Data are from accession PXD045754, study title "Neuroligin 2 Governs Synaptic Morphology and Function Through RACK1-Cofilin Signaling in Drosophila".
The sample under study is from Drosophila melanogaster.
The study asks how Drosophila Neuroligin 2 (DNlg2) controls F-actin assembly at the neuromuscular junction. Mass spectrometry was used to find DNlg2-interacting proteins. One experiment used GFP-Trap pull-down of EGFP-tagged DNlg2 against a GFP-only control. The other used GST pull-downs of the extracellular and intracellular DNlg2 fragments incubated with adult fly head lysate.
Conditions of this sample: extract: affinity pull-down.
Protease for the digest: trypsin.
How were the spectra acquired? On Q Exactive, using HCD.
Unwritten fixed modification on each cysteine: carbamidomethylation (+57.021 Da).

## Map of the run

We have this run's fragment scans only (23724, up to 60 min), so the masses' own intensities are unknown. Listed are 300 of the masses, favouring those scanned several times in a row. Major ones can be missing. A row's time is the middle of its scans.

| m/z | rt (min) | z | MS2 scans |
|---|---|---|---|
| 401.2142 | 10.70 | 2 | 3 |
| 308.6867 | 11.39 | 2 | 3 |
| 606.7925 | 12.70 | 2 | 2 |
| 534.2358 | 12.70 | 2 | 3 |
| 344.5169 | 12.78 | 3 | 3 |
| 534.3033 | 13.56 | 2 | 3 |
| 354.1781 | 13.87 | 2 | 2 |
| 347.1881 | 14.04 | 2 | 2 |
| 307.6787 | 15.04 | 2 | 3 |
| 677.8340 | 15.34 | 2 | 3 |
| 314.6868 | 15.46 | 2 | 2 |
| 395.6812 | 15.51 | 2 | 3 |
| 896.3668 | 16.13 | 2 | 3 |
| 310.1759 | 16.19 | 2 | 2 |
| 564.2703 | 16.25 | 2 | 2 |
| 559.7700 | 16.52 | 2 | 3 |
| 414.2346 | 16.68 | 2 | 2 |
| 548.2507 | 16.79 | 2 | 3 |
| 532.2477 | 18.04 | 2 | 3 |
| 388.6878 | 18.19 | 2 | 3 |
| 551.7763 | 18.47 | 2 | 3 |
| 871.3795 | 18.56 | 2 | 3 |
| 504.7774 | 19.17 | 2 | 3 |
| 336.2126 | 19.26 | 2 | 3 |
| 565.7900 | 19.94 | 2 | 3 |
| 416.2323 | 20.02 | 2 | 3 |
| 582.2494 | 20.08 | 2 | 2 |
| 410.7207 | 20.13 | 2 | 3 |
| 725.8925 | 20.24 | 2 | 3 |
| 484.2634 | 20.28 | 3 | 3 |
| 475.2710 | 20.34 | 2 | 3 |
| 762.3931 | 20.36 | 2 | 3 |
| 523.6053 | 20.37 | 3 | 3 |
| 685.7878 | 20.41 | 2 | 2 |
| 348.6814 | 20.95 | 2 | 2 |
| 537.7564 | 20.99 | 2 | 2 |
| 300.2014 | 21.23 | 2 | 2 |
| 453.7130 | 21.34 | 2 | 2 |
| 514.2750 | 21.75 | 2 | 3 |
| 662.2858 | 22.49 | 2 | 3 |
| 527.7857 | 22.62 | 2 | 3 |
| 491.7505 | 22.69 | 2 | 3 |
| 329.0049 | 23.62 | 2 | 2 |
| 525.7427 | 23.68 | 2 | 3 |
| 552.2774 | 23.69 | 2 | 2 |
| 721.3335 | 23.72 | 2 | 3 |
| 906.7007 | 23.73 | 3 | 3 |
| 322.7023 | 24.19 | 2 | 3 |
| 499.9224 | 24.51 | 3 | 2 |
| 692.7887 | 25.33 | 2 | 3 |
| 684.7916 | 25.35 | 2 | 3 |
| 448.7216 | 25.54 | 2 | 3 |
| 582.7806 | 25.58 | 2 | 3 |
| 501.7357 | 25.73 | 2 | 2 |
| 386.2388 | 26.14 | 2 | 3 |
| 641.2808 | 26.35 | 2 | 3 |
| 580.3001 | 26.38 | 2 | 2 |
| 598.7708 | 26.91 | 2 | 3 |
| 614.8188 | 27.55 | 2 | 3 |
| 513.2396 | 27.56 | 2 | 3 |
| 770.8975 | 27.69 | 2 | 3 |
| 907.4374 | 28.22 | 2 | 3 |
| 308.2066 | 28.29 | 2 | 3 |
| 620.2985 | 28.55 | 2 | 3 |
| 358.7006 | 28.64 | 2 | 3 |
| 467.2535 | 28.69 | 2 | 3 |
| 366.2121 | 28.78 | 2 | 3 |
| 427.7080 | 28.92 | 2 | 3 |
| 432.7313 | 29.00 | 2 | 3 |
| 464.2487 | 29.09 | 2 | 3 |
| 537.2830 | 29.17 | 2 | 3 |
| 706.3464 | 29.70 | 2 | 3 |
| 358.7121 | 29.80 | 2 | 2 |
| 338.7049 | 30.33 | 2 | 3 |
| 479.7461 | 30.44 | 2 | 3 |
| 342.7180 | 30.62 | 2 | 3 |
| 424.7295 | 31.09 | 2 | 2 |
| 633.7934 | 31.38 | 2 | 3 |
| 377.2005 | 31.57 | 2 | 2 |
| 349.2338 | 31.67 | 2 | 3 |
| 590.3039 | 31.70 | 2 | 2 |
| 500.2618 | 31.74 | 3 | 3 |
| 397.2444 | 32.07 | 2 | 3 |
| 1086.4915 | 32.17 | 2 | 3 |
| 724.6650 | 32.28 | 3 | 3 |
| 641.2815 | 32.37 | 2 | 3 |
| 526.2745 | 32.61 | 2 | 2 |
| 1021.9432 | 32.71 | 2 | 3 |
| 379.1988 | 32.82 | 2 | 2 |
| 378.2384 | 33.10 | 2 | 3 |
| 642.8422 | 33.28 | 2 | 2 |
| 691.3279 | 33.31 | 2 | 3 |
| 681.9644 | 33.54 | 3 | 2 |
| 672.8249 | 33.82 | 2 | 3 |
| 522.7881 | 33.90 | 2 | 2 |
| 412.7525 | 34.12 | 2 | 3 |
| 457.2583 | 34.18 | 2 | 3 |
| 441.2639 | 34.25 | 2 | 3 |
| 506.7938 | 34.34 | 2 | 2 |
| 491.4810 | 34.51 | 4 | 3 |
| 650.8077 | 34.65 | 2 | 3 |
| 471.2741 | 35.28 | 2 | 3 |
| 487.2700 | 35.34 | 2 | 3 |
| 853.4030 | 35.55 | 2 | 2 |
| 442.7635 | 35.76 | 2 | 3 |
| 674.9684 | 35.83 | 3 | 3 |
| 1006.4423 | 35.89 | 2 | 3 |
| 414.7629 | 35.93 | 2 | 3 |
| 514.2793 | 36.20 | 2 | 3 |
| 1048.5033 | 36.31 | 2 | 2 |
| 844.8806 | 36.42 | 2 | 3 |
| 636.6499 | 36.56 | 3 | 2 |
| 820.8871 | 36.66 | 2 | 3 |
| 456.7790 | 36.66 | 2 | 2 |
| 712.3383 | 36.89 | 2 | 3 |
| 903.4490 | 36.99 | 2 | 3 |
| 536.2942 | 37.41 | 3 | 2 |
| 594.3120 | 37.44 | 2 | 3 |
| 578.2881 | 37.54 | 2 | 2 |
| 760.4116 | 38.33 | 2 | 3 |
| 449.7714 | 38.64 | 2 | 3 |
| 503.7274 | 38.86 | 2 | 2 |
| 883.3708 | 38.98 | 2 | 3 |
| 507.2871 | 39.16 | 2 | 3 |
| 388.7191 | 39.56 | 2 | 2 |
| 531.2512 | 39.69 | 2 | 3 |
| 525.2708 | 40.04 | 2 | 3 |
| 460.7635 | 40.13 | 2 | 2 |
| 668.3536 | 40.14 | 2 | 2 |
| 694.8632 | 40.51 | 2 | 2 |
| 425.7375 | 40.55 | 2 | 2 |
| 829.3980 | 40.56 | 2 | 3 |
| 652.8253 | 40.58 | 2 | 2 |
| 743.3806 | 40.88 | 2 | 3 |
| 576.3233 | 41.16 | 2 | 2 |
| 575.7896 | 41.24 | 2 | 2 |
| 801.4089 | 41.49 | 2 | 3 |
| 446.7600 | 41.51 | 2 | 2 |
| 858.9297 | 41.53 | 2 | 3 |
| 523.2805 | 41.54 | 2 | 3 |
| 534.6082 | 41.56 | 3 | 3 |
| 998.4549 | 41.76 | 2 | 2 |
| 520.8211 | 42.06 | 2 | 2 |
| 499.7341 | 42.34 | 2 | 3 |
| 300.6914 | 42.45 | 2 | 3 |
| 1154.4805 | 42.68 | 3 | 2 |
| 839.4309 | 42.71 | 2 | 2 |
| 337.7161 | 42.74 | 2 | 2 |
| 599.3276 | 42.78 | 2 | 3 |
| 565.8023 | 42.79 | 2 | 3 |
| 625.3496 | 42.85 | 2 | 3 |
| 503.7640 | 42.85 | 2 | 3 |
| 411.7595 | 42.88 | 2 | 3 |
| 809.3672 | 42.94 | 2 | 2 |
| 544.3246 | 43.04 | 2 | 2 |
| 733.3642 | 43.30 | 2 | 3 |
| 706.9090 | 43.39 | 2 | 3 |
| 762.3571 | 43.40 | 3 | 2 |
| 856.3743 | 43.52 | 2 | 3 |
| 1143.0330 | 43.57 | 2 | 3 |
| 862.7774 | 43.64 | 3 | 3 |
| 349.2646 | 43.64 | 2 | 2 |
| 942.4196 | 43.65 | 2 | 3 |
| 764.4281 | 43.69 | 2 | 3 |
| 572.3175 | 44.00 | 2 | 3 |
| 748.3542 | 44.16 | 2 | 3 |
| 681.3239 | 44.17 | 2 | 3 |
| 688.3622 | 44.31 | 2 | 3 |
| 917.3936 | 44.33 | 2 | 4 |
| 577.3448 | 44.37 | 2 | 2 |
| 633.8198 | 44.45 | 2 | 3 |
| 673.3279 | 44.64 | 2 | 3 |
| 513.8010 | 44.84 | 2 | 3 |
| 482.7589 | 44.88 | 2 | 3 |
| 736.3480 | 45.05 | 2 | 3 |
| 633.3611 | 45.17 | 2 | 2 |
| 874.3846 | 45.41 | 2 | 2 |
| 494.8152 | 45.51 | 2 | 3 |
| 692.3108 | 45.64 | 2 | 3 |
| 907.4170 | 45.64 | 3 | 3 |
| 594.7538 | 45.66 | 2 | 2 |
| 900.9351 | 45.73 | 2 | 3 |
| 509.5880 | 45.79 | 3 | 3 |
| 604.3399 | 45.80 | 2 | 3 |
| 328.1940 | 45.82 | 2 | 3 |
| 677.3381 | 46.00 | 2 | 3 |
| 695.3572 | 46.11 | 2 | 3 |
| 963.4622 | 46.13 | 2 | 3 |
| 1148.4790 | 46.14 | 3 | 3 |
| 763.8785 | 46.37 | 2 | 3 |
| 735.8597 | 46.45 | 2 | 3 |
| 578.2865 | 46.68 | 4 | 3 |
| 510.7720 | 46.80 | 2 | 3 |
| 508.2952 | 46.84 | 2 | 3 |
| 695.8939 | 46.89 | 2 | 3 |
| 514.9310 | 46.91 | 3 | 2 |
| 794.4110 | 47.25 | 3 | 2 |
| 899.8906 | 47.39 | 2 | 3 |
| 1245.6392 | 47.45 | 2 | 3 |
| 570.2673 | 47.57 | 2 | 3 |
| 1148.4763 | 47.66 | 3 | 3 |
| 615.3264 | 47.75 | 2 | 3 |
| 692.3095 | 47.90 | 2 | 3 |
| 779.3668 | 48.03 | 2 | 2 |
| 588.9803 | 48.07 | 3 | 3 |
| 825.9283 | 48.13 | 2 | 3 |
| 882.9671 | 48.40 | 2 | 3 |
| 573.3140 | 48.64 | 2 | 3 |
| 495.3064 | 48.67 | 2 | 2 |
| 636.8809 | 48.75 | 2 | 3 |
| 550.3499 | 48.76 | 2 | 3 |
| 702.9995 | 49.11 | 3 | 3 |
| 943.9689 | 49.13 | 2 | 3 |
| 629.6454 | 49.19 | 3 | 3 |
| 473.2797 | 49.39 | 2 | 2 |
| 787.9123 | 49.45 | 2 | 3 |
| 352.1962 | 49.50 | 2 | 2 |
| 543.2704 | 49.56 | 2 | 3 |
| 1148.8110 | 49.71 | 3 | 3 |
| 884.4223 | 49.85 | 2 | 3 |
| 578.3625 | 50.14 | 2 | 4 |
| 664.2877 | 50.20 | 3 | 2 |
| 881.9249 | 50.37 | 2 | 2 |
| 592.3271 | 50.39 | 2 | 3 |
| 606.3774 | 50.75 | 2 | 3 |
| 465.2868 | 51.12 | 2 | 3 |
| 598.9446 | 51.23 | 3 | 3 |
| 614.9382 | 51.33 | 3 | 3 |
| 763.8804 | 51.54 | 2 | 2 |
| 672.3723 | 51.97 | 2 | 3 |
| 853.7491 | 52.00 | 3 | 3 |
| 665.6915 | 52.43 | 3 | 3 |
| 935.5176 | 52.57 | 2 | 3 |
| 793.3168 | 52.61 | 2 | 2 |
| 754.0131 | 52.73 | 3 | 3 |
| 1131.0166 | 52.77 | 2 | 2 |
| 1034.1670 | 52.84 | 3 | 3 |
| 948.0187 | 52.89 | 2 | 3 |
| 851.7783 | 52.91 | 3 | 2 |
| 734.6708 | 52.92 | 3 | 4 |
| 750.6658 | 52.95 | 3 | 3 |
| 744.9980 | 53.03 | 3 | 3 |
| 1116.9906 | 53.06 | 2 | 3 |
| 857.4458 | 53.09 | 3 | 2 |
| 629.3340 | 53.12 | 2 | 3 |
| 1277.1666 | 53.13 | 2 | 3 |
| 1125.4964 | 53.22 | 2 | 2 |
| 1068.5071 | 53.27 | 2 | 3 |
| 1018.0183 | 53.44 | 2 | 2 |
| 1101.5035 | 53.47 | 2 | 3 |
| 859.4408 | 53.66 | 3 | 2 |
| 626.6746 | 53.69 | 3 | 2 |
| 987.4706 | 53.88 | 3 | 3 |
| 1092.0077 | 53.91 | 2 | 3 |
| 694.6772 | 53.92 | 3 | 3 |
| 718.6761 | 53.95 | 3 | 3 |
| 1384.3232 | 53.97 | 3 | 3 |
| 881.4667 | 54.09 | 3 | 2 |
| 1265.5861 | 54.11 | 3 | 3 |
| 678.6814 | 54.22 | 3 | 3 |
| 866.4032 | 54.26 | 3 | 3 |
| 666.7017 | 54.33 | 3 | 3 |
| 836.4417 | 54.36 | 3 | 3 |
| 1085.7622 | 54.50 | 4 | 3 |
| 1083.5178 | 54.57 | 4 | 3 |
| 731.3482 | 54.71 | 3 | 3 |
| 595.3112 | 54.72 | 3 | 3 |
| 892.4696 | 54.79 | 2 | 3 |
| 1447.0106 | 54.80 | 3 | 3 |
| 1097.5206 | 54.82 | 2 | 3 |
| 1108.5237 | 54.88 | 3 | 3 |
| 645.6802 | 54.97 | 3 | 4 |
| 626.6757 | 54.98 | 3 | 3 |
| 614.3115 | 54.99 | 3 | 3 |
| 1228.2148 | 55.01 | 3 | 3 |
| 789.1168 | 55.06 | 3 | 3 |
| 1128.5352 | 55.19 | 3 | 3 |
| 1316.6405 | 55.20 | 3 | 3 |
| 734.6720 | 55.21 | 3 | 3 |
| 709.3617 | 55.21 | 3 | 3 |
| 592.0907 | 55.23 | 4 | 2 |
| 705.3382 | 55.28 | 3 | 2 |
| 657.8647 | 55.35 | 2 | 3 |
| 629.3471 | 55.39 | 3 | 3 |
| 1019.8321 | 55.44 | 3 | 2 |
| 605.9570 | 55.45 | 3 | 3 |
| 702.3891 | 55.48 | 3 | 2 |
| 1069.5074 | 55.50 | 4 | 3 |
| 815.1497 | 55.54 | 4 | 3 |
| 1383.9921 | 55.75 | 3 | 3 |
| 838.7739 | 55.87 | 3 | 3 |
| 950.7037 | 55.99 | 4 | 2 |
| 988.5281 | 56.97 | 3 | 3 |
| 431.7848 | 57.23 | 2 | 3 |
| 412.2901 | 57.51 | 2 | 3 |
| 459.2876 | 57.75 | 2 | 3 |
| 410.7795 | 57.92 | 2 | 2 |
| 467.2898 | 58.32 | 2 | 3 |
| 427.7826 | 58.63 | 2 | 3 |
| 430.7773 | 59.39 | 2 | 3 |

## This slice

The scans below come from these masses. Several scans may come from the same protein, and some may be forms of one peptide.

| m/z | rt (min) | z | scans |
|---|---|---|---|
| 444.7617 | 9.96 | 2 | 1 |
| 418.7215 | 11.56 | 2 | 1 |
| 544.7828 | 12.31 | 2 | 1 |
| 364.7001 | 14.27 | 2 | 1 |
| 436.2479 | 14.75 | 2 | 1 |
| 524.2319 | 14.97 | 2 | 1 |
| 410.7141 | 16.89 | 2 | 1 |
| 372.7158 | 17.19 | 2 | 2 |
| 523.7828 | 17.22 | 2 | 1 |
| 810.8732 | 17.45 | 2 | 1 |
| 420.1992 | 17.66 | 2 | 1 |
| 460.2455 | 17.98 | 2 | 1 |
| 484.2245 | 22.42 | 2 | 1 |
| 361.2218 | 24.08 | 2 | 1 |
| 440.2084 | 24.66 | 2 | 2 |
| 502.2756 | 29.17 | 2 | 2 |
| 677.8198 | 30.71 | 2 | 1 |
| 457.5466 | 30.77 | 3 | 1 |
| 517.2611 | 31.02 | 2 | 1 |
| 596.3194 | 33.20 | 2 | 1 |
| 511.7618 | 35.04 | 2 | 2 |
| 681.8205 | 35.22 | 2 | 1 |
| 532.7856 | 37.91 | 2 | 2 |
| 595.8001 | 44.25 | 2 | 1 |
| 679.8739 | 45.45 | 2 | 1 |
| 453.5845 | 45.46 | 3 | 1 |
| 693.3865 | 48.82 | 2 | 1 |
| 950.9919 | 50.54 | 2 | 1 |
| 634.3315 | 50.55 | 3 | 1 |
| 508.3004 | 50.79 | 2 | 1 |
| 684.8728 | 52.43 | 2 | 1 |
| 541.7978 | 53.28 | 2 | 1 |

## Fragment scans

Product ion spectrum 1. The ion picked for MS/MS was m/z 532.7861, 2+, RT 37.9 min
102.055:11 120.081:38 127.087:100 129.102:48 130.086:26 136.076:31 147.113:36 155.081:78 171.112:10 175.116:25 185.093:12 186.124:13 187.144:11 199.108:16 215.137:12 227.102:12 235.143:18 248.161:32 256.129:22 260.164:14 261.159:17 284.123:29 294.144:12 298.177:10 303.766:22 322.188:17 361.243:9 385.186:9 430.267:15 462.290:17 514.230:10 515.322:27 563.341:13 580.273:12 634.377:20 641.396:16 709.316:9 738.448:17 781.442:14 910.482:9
Possible identities:
1) GPEFATTLTK (99%)
Ion assignments: y1 = 147.11, y2 = 248.16, y3 = 361.24, y4 = 462.29, y5 = 563.34, y6 = 634.38, y7 = 781.44, y8 = 910.48, b2 = 155.08, b3 = 284.12, y1-H2O = 129.10, y1-NH3 = 130.09, a2 = 127.09, a3 = 256.13, int. TL-CO = 187.14, int. PE-CO = 199.11, int. TL = 215.14, int. PE = 227.10, Imm-E = 102.06, Imm-F = 120.08

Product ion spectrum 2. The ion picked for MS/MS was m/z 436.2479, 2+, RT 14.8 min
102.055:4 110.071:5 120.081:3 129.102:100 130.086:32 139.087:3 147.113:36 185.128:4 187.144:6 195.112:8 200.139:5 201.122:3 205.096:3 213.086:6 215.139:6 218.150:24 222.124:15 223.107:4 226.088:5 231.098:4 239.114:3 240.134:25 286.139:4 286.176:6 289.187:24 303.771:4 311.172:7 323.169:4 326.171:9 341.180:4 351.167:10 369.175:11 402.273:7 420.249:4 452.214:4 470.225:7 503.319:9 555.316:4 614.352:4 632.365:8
Possible identities:
1) [Gln->pyro-Glu]-QKETIAAK (99%)
Ion assignments: y1 = 147.11, y2 = 218.15, y3 = 289.19, y4 = 402.27, y5 = 503.32, y6 = 632.37, b2 = 240.13, b3 = 369.18, b4 = 470.23, y1-H2O = 129.10, y1-NH3 = 130.09, y2-H2O = 200.14, y2-NH3 = 201.12, y6-H2O = 614.35, b2-H2O = 222.12, b2-NH3 = 223.11, b3-H2O = 351.17, b4-H2O = 452.21, a3 = 341.18, int. IA = 185.13, int. TI-CO = 187.14, int. ET-H2O = 213.09, int. TI = 215.14, int. ET = 231.10, int. TIA = 286.18, Imm-E = 102.06

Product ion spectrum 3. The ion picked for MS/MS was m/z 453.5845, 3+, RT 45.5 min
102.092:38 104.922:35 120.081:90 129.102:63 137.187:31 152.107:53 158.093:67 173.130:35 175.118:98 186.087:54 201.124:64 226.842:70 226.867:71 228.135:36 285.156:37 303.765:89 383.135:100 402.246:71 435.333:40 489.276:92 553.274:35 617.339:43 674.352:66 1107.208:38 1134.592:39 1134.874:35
Possible identities:
1) NAVSLVTGGASGLGR (99%)
Ion assignments: y1 = 175.12, y4 = 402.25, y5 = 489.28, y7 = 617.34, y8 = 674.35, b2 = 186.09, b3 = 285.16, a2 = 158.09, int. GLG = 228.14

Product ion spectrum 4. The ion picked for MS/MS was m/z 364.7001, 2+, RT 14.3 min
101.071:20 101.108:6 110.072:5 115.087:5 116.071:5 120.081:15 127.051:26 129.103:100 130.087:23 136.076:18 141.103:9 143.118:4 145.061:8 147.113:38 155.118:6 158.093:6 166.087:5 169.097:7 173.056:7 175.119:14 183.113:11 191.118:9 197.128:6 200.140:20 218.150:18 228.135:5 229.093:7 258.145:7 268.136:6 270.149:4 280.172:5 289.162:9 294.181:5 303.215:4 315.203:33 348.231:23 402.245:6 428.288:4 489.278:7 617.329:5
Possible identities:
1) GDQLPAK (99%)
Ion assignments: y1 = 147.11, y2 = 218.15, y3 = 315.20, y4 = 428.29, b2 = 173.06, y1-H2O = 129.10, y1-NH3 = 130.09, y2-H2O = 200.14, a2 = 145.06, Imm-Q = 101.07, Imm-K = 101.11

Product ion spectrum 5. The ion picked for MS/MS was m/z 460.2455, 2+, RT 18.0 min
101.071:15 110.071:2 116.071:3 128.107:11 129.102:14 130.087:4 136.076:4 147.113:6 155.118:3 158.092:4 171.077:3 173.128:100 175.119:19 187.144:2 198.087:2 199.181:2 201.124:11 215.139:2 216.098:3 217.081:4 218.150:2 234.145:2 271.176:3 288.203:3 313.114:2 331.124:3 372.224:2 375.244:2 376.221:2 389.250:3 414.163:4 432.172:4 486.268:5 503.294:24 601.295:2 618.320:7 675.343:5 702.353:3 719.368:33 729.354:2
Possible identities:
1) TVTDNTIR (99%)
Ion assignments: y1 = 175.12, y2 = 288.20, y3 = 389.25, y4 = 503.29, y5 = 618.32, y6 = 719.37, b2 = 201.12, y1-NH3 = 158.09, y2-NH3 = 271.18, y3-NH3 = 372.22, y4-NH3 = 486.27, y5-NH3 = 601.30, a2 = 173.13, int. TI-CO = 187.14, int. NT-H2O = 198.09, int. TI = 215.14, int. NT = 216.10, int. TD = 217.08, int. TDN-H2O = 313.11, int. TDN = 331.12, int. TDNT = 432.17

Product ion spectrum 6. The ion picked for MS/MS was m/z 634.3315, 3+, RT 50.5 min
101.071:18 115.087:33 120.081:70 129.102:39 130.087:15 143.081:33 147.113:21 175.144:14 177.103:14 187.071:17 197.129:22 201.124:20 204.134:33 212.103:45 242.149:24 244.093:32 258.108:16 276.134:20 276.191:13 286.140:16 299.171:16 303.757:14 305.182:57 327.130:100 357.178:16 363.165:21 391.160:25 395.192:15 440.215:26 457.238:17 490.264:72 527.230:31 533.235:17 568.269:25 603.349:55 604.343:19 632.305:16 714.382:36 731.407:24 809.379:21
Possible identities:
1) AAVDAGFVPNDLQIGQTGK (99%)
Ion assignments: y1 = 147.11, y2 = 204.13, y3 = 305.18, y5 = 490.26, y6 = 603.35, y7 = 731.41, b2 = 143.08, b3 = 242.15, b4 = 357.18, b7 = 632.31, y1-H2O = 129.10, y1-NH3 = 130.09, y7-NH3 = 714.38, a2 = 115.09, int. DA = 187.07, int. VP = 197.13, int. PN = 212.10, int. DAG = 244.09, int. AGF = 276.13, int. AVD = 286.14, int. QIG = 299.17, int. PND = 327.13, int. DAGF = 391.16, int. PNDL = 440.22, int. PNDLQ = 568.27, Imm-Q = 101.07, Imm-F = 120.08

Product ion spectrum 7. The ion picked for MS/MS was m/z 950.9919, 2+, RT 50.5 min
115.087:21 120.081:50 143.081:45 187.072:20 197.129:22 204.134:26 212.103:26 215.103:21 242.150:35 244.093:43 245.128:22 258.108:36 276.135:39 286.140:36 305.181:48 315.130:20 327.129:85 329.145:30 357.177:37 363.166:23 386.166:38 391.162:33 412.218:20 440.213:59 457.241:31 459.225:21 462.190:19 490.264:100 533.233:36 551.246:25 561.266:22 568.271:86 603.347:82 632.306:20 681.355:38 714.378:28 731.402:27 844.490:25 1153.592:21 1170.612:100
The same neutral mass as scan 6, at another charge and at about the same time. Shared peaks include that scan's b3, b4, b7, y2, y3, y5, y6 and y7.
Possible identities:
1) AAVDAGFVPNDLQIGQTGK (99%)
Ion assignments: y2 = 204.13, y3 = 305.18, y5 = 490.26, y6 = 603.35, y7 = 731.40, y8 = 844.49, y11 = 1170.61, b2 = 143.08, b3 = 242.15, b4 = 357.18, b7 = 632.31, y7-NH3 = 714.38, y11-NH3 = 1153.59, a2 = 115.09, int. DA = 187.07, int. VP = 197.13, int. PN = 212.10, int. VD = 215.10, int. DAG = 244.09, int. AGF = 276.14, int. AVD = 286.14, int. PND = 327.13, int. DAGF = 391.16, int. PNDL = 440.21, int. PNDLQ = 568.27, int. PNDLQI = 681.36, Imm-F = 120.08

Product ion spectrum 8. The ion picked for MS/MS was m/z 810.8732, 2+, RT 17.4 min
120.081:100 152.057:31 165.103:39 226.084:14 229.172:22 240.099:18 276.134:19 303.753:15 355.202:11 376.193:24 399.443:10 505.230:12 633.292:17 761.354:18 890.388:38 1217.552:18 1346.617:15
Possible identities:
1) FQQNNVEQQENSR (99%)
Ion assignments: y3 = 376.19, y4 = 505.23, y5 = 633.29, y6 = 761.35, y7 = 890.39, y10 = 1217.55, b2 = 276.13, Imm-F = 120.08

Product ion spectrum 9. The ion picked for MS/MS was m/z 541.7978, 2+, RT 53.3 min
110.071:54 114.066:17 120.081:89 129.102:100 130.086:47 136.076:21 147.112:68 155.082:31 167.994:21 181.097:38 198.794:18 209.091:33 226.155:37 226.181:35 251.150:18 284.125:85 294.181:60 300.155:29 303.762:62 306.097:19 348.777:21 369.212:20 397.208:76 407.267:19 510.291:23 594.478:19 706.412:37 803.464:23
Possible identities:
1) [Gln->pyro-Glu]-QPAPGELLFK (99%)
Ion assignments: y1 = 147.11, y2 = 294.18, y3 = 407.27, y6 = 706.41, y7 = 803.46, b2 = 209.09, y1-H2O = 129.10, y1-NH3 = 130.09, a2 = 181.10, int. PGE = 284.13, int. GEL = 300.16, int. PGEL = 397.21, int. PGELL = 510.29, Imm-F = 120.08

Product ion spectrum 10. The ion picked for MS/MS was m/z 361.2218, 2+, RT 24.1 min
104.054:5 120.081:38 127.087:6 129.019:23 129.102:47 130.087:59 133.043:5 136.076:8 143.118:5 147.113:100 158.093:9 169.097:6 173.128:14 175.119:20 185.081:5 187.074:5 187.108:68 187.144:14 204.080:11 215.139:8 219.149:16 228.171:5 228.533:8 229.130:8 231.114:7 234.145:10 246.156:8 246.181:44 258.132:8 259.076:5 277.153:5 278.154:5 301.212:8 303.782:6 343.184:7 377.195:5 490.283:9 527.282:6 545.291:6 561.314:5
Possible identities: no peptide assigned

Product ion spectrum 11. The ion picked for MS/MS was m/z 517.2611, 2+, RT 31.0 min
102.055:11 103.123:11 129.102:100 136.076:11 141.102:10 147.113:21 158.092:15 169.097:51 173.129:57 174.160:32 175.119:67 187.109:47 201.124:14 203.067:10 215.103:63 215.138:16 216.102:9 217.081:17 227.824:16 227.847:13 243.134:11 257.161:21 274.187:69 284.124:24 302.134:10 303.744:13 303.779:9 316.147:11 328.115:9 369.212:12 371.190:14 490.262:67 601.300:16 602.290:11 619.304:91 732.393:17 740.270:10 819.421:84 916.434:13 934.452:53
Possible identities:
1) VDSLESEVR (99%)
Ion assignments: y1 = 175.12, y2 = 274.19, y4 = 490.26, y5 = 619.30, y6 = 732.39, y7 = 819.42, y8 = 934.45, b2 = 215.10, b3 = 302.13, y1-NH3 = 158.09, y2-NH3 = 257.16, y5-H2O = 601.30, y8-H2O = 916.43, b3-H2O = 284.12, a2 = 187.11, int. SL-CO = 173.13, int. SL = 201.12, int. DS = 203.07, int. LE-CO = 215.14, int. ES = 217.08, int. LE = 243.13, Imm-E = 102.06

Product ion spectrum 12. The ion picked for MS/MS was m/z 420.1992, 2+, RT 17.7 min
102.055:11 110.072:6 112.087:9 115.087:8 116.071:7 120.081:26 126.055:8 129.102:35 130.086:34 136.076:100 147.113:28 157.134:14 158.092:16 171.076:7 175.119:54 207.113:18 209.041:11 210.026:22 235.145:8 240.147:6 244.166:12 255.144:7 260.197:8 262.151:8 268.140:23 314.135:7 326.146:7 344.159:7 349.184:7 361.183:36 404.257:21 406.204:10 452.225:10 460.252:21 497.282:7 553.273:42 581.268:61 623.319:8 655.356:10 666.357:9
Possible identities:
1) ESYVGER (98%)
Ion assignments: y1 = 175.12, y3 = 361.18, y4 = 460.25, y5 = 623.32, y1-NH3 = 158.09, y3-NH3 = 344.16, a1 = 102.06, Imm-R-NH3 = 112.09, Imm-Y = 136.08

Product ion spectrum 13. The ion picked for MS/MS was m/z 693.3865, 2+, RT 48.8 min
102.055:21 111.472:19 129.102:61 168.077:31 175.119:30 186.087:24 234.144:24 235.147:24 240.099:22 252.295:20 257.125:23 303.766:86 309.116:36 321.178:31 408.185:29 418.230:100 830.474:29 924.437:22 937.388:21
Possible identities:
1) QGASVILADLPSSK (90%)
Ion assignments: y2 = 234.14, y3 = 321.18, y4 = 418.23, b2 = 186.09, b3 = 257.13, y1-H2O = 129.10, b2-H2O = 168.08, b3-NH3 = 240.10

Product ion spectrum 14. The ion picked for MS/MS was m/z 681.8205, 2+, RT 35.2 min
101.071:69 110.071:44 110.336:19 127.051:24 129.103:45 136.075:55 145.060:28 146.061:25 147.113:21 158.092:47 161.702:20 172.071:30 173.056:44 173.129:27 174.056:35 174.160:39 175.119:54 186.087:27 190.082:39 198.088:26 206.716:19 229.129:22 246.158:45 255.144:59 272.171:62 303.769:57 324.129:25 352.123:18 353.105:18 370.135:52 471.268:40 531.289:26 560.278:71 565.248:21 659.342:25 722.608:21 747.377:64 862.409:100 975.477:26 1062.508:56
Possible identities:
1) DGQSIDFEAQPR (99%)
Ion assignments: y1 = 175.12, y2 = 272.17, y4 = 471.27, y6 = 747.38, y7 = 862.41, y8 = 975.48, y9 = 1062.51, b2 = 173.06, y1-NH3 = 158.09, y2-NH3 = 255.14, b4-H2O = 370.14, a2 = 145.06, int. GQ = 186.09, Imm-Q = 101.07

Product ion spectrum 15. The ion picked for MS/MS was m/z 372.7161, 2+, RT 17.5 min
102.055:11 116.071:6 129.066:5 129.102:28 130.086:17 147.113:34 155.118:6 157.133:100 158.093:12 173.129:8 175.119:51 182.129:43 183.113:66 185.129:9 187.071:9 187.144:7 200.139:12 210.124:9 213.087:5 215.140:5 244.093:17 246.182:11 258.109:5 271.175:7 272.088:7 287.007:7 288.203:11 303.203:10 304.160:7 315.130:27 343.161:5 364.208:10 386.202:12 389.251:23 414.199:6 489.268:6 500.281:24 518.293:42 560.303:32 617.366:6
Possible identities:
1) AIADAGVK (80%)
Ion assignments: y1 = 147.11, y2 = 246.18, y3 = 303.20, y5 = 489.27, y6 = 560.30, b2 = 185.13, y1-H2O = 129.10, y1-NH3 = 130.09, a2 = 157.13, parent-NH3^2 = 364.21, int. DAG = 244.09, int. ADA = 258.11, int. ADAG = 315.13, int. DAGV = 343.16

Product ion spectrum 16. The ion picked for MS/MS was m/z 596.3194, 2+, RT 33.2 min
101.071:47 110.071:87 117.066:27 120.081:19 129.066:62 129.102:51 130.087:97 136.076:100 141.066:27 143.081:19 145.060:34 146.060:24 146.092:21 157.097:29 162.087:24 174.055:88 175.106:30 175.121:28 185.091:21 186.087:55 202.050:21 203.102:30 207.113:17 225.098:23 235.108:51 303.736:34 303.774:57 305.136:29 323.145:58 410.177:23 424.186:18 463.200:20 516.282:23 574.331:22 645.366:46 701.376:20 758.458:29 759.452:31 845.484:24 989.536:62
Possible identities:
1) TTGSSLAQSALR (98%)
Ion assignments: y1 = 175.12, y5 = 574.33, y6 = 645.37, y7 = 758.46, y8 = 845.48, y10 = 989.54, b2 = 203.10, b2-H2O = 185.09, a2 = 175.11, Imm-Q = 101.07

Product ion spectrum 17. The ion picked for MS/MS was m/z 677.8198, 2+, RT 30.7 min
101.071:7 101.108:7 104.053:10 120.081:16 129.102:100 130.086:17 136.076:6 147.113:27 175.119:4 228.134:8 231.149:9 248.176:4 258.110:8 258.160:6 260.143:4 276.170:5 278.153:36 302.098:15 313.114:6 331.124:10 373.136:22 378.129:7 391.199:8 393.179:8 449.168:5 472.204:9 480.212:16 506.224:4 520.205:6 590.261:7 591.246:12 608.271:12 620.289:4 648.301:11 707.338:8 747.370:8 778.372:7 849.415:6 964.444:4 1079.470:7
Possible identities:
1) KFDDAAVQSDMK (99%)
Ion assignments: y1 = 147.11, y2 = 278.15, y3 = 393.18, y4 = 480.21, y5 = 608.27, y6 = 707.34, y7 = 778.37, y8 = 849.42, y9 = 964.44, y10 = 1079.47, b2 = 276.17, b3 = 391.20, b4 = 506.22, b6 = 648.30, b7 = 747.37, y1-H2O = 129.10, y1-NH3 = 130.09, y2-H2O = 260.14, y5-H2O = 590.26, y5-NH3 = 591.25, b2-H2O = 258.16, a1 = 101.11, a2 = 248.18, int. VQ = 228.13, int. DAA = 258.11, int. DDA = 302.10, int. QSD-H2O = 313.11, int. QSD = 331.12, int. DDAA = 373.14, int. FDD = 378.13, int. FDDA = 449.17, Imm-Q = 101.07, Imm-M = 104.05, Imm-F = 120.08

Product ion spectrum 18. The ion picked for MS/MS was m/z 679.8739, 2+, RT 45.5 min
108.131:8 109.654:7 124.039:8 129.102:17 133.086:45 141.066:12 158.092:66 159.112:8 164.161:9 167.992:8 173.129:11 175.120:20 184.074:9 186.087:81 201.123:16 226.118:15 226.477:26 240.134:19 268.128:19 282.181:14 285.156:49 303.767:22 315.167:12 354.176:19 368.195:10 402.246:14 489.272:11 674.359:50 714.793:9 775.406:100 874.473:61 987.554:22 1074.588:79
The same neutral mass as scan 3, in a different charge state and at about the same time. Shared peaks include scan 3's b2, b3, y1, y4 and y8.
Possible identities:
1) NAVSLVTGGASGLGR (99%)
Ion assignments: y1 = 175.12, y4 = 402.25, y8 = 674.36, y9 = 775.41, y10 = 874.47, y11 = 987.55, y12 = 1074.59, b2 = 186.09, b3 = 285.16, b3-NH3 = 268.13, b4-H2O = 354.18, a2 = 158.09, int. SL-CO = 173.13, int. SL = 201.12, int. VTGG = 315.17

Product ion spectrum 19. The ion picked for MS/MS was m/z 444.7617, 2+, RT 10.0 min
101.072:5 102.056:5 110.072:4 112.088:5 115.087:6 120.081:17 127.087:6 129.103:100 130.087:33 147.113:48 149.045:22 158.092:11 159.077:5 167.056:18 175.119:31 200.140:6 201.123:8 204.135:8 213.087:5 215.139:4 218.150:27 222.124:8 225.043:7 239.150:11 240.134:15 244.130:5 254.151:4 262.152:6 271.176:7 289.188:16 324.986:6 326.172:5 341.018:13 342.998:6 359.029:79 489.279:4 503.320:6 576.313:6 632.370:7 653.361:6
Relative to scan 2, this peptide measures about 17.03 Da heavier. Shared peaks include that scan's y1, y2, y3 and y5.
Possible identities:
1) QKETIAAK (99%)
Ion assignments: y1 = 147.11, y2 = 218.15, y3 = 289.19, y5 = 503.32, b4^2 = 244.13, y1-H2O = 129.10, y1-NH3 = 130.09, y2-H2O = 200.14, y2-NH3 = 201.12, y3-H2O = 271.18, b2-H2O = 239.15, b2-NH3 = 240.13, b6-H2O = 653.36, a1 = 101.07, Imm-E = 102.06

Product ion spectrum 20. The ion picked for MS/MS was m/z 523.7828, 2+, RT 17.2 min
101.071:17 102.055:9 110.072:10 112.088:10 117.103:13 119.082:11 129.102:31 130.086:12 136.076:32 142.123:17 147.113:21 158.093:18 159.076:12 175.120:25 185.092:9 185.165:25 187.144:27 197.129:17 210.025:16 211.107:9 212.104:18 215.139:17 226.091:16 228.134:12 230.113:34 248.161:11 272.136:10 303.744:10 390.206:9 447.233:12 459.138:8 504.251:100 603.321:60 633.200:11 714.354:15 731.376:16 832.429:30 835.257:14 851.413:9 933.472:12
Possible identities:
1) ITTQVGGTGGR (99%)
Ion assignments: y1 = 175.12, y4 = 390.21, y5 = 447.23, y6 = 504.25, y7 = 603.32, y8 = 731.38, y9 = 832.43, y10 = 933.47, b2 = 215.14, y1-NH3 = 158.09, y3-NH3 = 272.14, y8-NH3 = 714.35, b2-H2O = 197.13, a2 = 187.14, int. GT = 159.08, int. TQ-H2O = 212.10, int. QV = 228.13, int. TQ = 230.11, Imm-Q = 101.07, Imm-R-NH3 = 112.09

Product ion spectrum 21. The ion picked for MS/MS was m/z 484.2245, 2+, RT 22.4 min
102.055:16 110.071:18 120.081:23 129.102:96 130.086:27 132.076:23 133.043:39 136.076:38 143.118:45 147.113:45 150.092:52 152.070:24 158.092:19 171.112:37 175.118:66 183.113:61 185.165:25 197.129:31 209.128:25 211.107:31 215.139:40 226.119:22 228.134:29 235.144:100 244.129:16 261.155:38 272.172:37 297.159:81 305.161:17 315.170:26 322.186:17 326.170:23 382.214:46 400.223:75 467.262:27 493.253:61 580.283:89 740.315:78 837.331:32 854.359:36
Possible identities:
1) LNCSGNFR (99%)
Ion assignments: y1 = 175.12, y2 = 322.19, y4 = 493.25, y5 = 580.28, y6 = 740.32, y7 = 854.36, b2 = 228.13, y1-NH3 = 158.09, y2-NH3 = 305.16, y7-NH3 = 837.33, b2-NH3 = 211.11, Imm-F = 120.08, Imm-C(cam) = 133.04

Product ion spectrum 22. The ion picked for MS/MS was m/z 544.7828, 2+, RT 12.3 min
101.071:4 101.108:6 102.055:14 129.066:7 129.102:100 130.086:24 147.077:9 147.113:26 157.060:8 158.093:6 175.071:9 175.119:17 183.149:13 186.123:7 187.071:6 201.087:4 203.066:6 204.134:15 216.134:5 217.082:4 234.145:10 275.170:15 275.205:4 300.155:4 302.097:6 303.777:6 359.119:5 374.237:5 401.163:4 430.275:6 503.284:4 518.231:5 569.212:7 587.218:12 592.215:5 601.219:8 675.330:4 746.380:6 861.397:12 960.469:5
Possible identities:
1) KVGEGDEVAGK (99%)
Ion assignments: y1 = 147.11, y2 = 204.13, y3 = 275.17, y4 = 374.24, y5 = 503.28, y7 = 675.33, y9 = 861.40, y10 = 960.47, y1-H2O = 129.10, y1-NH3 = 130.09, y2-H2O = 186.12, a1 = 101.11, int. EVA = 300.16, int. EGD = 302.10, int. GEGD = 359.12, int. GDEV = 401.16, Imm-E = 102.06

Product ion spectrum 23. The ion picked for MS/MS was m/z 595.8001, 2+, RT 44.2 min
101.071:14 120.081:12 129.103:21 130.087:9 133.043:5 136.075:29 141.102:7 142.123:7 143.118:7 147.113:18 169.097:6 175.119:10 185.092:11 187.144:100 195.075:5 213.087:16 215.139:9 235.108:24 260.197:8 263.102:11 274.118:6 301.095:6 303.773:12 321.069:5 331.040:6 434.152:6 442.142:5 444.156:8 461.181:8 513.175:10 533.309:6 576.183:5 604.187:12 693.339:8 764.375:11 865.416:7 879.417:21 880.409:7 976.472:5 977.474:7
Possible identities:
1) TIPDACCILK (99%)
Ion assignments: y1 = 147.11, y2 = 260.20, y4 = 533.31, y5 = 693.34, y6 = 764.38, y7 = 879.42, y8 = 976.47, b2 = 215.14, y1-H2O = 129.10, y1-NH3 = 130.09, a2 = 187.14, int. CCI = 434.15, int. PDAC = 444.16, int. PDACC = 604.19, Imm-C(cam) = 133.04

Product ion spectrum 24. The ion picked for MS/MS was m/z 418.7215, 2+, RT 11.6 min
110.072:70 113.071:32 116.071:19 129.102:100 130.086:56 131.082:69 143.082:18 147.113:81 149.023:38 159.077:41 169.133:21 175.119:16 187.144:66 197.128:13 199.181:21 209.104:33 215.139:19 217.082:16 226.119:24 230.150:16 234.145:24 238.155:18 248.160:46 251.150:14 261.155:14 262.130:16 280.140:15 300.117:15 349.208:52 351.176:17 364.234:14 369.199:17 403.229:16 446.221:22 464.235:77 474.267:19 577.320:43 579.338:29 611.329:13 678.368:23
Possible identities:
1) ASTIDTTK (99%)
Ion assignments: y1 = 147.11, y2 = 248.16, y3 = 349.21, y4 = 464.24, y5 = 577.32, y6 = 678.37, b2 = 159.08, y1-H2O = 129.10, y1-NH3 = 130.09, y2-H2O = 230.15, y4-H2O = 446.22, a2 = 131.08, int. TI-CO = 187.14, int. TI-H2O = 197.13, int. TI = 215.14, int. DT = 217.08

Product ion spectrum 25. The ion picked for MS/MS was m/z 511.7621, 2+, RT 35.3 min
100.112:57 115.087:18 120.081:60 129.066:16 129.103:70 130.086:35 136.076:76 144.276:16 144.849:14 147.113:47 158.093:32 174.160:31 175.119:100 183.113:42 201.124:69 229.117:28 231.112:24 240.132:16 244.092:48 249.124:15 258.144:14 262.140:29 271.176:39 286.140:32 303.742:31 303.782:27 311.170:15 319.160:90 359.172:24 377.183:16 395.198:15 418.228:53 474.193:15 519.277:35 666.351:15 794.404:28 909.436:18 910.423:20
Possible identities:
1) IDGAFTVGDK (99%)
Ion assignments: y1 = 147.11, y2 = 262.14, y3 = 319.16, y4 = 418.23, y5 = 519.28, y6 = 666.35, y8 = 794.40, y9 = 909.44, b2 = 229.12, b3 = 286.14, y1-H2O = 129.10, y1-NH3 = 130.09, a2 = 201.12, a3 = 258.14, int. GA = 129.07, int. FT-H2O = 231.11, int. DGA = 244.09, int. FT = 249.12, int. GAFT = 377.18, Imm-F = 120.08

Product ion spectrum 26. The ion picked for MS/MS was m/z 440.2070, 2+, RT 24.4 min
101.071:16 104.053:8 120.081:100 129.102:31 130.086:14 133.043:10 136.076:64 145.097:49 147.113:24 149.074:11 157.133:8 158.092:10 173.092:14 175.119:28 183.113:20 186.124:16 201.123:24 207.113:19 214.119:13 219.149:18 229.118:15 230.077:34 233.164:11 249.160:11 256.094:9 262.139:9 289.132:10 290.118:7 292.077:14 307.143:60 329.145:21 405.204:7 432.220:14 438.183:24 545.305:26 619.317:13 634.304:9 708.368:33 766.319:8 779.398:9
Possible identities:
1) LDNVMCK (99%)
Ion assignments: y1 = 147.11, y2 = 307.14, y3 = 438.18, y6 = 766.32, b2 = 229.12, y1-H2O = 129.10, y1-NH3 = 130.09, y2-H2O = 289.13, y2-NH3 = 290.12, a2 = 201.12, int. DNV = 329.15, Imm-M = 104.05, Imm-C(cam) = 133.04

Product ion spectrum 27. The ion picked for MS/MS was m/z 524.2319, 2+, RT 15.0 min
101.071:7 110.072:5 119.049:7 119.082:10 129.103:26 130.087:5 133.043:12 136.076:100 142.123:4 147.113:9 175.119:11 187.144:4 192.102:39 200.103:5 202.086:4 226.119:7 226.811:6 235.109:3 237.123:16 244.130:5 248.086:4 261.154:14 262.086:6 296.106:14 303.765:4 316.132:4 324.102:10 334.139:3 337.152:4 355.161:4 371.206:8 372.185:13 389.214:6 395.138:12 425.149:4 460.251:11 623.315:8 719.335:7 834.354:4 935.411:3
Possible identities:
1) YTCYAQNK (98%)
Ion assignments: y1 = 147.11, y2 = 261.15, y3 = 389.21, y4 = 460.25, y5 = 623.32, b3 = 425.15, y1-H2O = 129.10, y1-NH3 = 130.09, y2-NH3 = 244.13, y3-H2O = 371.21, y3-NH3 = 372.19, a2 = 237.12, int. AQ = 200.10, int. YA = 235.11, int. TC = 262.09, int. CY-CO = 296.11, int. CY = 324.10, int. CYA = 395.14, Imm-Q = 101.07, Imm-C(cam) = 133.04, Imm-Y = 136.08

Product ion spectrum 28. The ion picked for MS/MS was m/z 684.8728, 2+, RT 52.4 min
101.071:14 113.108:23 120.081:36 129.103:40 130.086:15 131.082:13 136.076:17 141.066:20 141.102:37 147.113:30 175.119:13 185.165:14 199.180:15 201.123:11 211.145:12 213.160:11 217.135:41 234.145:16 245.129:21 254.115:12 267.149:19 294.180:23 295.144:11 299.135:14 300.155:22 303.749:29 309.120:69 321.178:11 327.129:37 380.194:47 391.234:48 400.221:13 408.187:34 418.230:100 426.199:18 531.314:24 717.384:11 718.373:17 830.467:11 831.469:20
Relative to scan 13, this peptide measures about 17.03 Da lighter. Shared peaks include scan 13's y2, y3 and y4.
Possible identities:
1) [Gln->pyro-Glu]-QGASVILADLPSSK (99%)
Ion assignments: y1 = 147.11, y2 = 234.15, y3 = 321.18, y4 = 418.23, y5 = 531.31, y7 = 717.38, y8 = 830.47, b4 = 327.13, b5 = 426.20, y1-H2O = 129.10, y1-NH3 = 130.09, y4-H2O = 400.22, b4-H2O = 309.12, b5-H2O = 408.19, a2 = 141.07, a4 = 299.14, int. VI-CO = 185.17, int. LP = 211.15, int. VI = 213.16, int. LAD = 300.16, Imm-Q = 101.07

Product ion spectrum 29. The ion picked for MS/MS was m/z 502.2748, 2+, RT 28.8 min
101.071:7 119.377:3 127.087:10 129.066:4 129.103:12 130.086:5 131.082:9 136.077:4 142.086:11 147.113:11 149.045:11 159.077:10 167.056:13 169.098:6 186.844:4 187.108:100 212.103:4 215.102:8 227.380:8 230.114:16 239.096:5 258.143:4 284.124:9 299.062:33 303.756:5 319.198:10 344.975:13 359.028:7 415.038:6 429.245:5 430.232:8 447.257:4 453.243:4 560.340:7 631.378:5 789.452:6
Possible identities:
1) DVSAALQTAK (99%)
Ion assignments: y1 = 147.11, y3 = 319.20, y4 = 447.26, y5 = 560.34, y6 = 631.38, y8 = 789.45, b2 = 215.10, y1-H2O = 129.10, y1-NH3 = 130.09, y4-H2O = 429.25, y4-NH3 = 430.23, b3-H2O = 284.12, a2 = 187.11, int. SA-CO = 131.08, int. SA = 159.08, int. QT-H2O = 212.10, int. QT = 230.11, int. VSA = 258.14, Imm-Q = 101.07

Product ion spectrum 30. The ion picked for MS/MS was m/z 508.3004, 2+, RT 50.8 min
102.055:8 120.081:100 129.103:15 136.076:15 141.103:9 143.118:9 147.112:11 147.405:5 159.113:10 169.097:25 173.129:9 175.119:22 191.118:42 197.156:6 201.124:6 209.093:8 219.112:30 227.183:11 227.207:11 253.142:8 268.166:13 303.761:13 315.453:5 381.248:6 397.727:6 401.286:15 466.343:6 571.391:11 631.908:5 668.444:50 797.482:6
Possible identities:
1) FAEPAVLLR (99%)
Ion assignments: y1 = 175.12, y3 = 401.29, y5 = 571.39, y6 = 668.44, y7 = 797.48, b2 = 219.11, a2 = 191.12, int. PA-CO = 141.10, int. PA = 169.10, int. PAV = 268.17, int. PAVL = 381.25, Imm-E = 102.06, Imm-F = 120.08

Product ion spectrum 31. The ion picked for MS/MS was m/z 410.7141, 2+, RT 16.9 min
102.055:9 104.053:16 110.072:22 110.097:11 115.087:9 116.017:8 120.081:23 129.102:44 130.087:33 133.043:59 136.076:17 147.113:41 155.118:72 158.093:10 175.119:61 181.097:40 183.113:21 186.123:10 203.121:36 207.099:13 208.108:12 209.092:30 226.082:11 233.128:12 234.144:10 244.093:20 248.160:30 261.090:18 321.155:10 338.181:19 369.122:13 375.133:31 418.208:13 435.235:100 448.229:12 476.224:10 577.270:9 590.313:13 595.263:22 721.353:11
Possible identities:
1) VMENVTK (99%)
Ion assignments: y1 = 147.11, y2 = 248.16, y5 = 590.31, y6 = 721.35, y1-H2O = 129.10, y1-NH3 = 130.09, a2 = 203.12, Imm-E = 102.06, Imm-M = 104.05

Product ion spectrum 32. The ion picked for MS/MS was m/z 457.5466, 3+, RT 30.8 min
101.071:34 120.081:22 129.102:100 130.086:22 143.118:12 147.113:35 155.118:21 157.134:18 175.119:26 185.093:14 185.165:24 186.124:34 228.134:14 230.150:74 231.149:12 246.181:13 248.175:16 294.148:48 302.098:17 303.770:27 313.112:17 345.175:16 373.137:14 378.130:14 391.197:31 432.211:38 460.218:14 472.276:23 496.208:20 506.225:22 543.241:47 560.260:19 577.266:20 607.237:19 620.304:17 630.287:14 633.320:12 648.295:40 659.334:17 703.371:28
Against scan 17, the neutral mass is about 15.99 Da heavier. The peaks in common include scan 17's b3, b4, b6 and y1. Shifted by that mass: that scan's y2 to 294.15, y4 to 496.21.
Possible identities:
1) KFDDAAVQSDM[Oxidation]K (99%)
Ion assignments: y1 = 147.11, y2 = 294.15, y4 = 496.21, b3 = 391.20, b4 = 506.23, b5 = 577.27, b6 = 648.30, y1-H2O = 129.10, y1-NH3 = 130.09, y2-CH4SO = 230.15, y3-CH4SO = 345.18, y4-CH4SO = 432.21, y5-NH3 = 607.24, y6-CH4SO = 659.33, b6-H2O = 630.29, a2 = 248.18, a6 = 620.30, int. DDA = 302.10, int. DDAA = 373.14, int. FDD = 378.13, Imm-Q = 101.07, Imm-F = 120.08

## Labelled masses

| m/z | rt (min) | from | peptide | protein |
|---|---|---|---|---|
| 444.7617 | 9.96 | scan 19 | QKETIAAK | Hsc70-4 |
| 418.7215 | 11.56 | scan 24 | ASTIDTTK | CCT8 |
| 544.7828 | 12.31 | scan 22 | KVGEGDEVAGK | Akap200 |
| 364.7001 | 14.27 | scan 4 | GDQLPAK | alpha-PheRS |
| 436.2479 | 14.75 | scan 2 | [Gln->pyro-Glu]-QKETIAAK | Hsc70-4 |
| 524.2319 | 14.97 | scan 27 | YTCYAQNK | Nrg |
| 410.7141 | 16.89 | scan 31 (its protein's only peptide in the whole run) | VMENVTK | rdgC (rests on one peptide) |
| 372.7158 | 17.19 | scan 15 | AIADAGVK (uncertain) | CCT8, if the peptide is right |
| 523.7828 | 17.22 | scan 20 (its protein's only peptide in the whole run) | ITTQVGGTGGR | Pi4KIIalpha (rests on one peptide) |
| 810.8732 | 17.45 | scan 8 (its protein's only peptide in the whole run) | FQQNNVEQQENSR | gag (rests on one peptide) |
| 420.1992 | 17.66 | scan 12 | ESYVGER | Nrg |
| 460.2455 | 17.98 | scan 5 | TVTDNTIR | Nrg |
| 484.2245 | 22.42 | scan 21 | LNCSGNFR | eIF2gamma |
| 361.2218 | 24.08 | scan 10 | no label | - |
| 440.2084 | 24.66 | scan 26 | LDNVMCK | Lsd-1 |
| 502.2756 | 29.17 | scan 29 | DVSAALQTAK | scu |
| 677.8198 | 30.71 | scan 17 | KFDDAAVQSDMK | Hsc70-4 |
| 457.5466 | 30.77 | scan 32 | KFDDAAVQSDM[Oxidation]K | Hsc70-4 |
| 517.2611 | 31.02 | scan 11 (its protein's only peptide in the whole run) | VDSLESEVR | Sfxn1-3 (rests on one peptide) |
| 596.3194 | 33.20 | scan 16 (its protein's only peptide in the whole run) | TTGSSLAQSALR | Elongation of very long chain fatty acids protein (C6SV14) (rests on one peptide) |
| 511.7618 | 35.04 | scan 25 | IDGAFTVGDK | Lsd-1 |
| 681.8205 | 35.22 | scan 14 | DGQSIDFEAQPR | Nrg |
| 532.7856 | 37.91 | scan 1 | GPEFATTLTK | alpha-PheRS |
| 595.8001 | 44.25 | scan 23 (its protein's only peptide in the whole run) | TIPDACCILK | Tsp66E (rests on one peptide) |
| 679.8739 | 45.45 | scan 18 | NAVSLVTGGASGLGR | scu |
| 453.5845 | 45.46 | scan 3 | NAVSLVTGGASGLGR | scu |
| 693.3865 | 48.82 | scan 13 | QGASVILADLPSSK | scu |
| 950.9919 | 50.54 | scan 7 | AAVDAGFVPNDLQIGQTGK | wal |
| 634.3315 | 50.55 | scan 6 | AAVDAGFVPNDLQIGQTGK | wal |
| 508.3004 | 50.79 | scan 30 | FAEPAVLLR | NitFhit |
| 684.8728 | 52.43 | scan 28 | [Gln->pyro-Glu]-QGASVILADLPSSK | scu |
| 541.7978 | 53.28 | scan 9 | [Gln->pyro-Glu]-QPAPGELLFK | Nrg |

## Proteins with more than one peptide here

- Scans 1 and 4: 2 peptides of Phenylalanine--tRNA ligase alpha subunit (alpha-PheRS, Q9W3J5). These scans cover residues 147-153 and 177-186 of its 498 residues.
- Scans 2, 17, 19 and 32: 2 peptides of Heat shock 70 kDa protein cognate 4 (Hsc70-4, P11147). These scans cover residues 77-88 and 532-539 of its 651 residues.
- Scans 3, 13, 18, 28 and 29: 3 peptides of 3-hydroxyacyl-CoA dehydrogenase type-2 (scu, O18404). These scans cover residues 4-18, 27-40 and 64-73 of its 255 residues.
- Scans 5, 9, 12, 14 and 27: 5 peptides of Neuroglian (Nrg, P20241). These scans cover residues 34-43, 389-396, 498-505, 559-570 and 959-965 of its 1302 residues.
- Scans 25 and 26: 2 peptides of Lipid storage droplets surface-binding protein 1 (Lsd-1, Q9VCI3). These scans cover residues 77-83 and 145-154 of its 431 residues.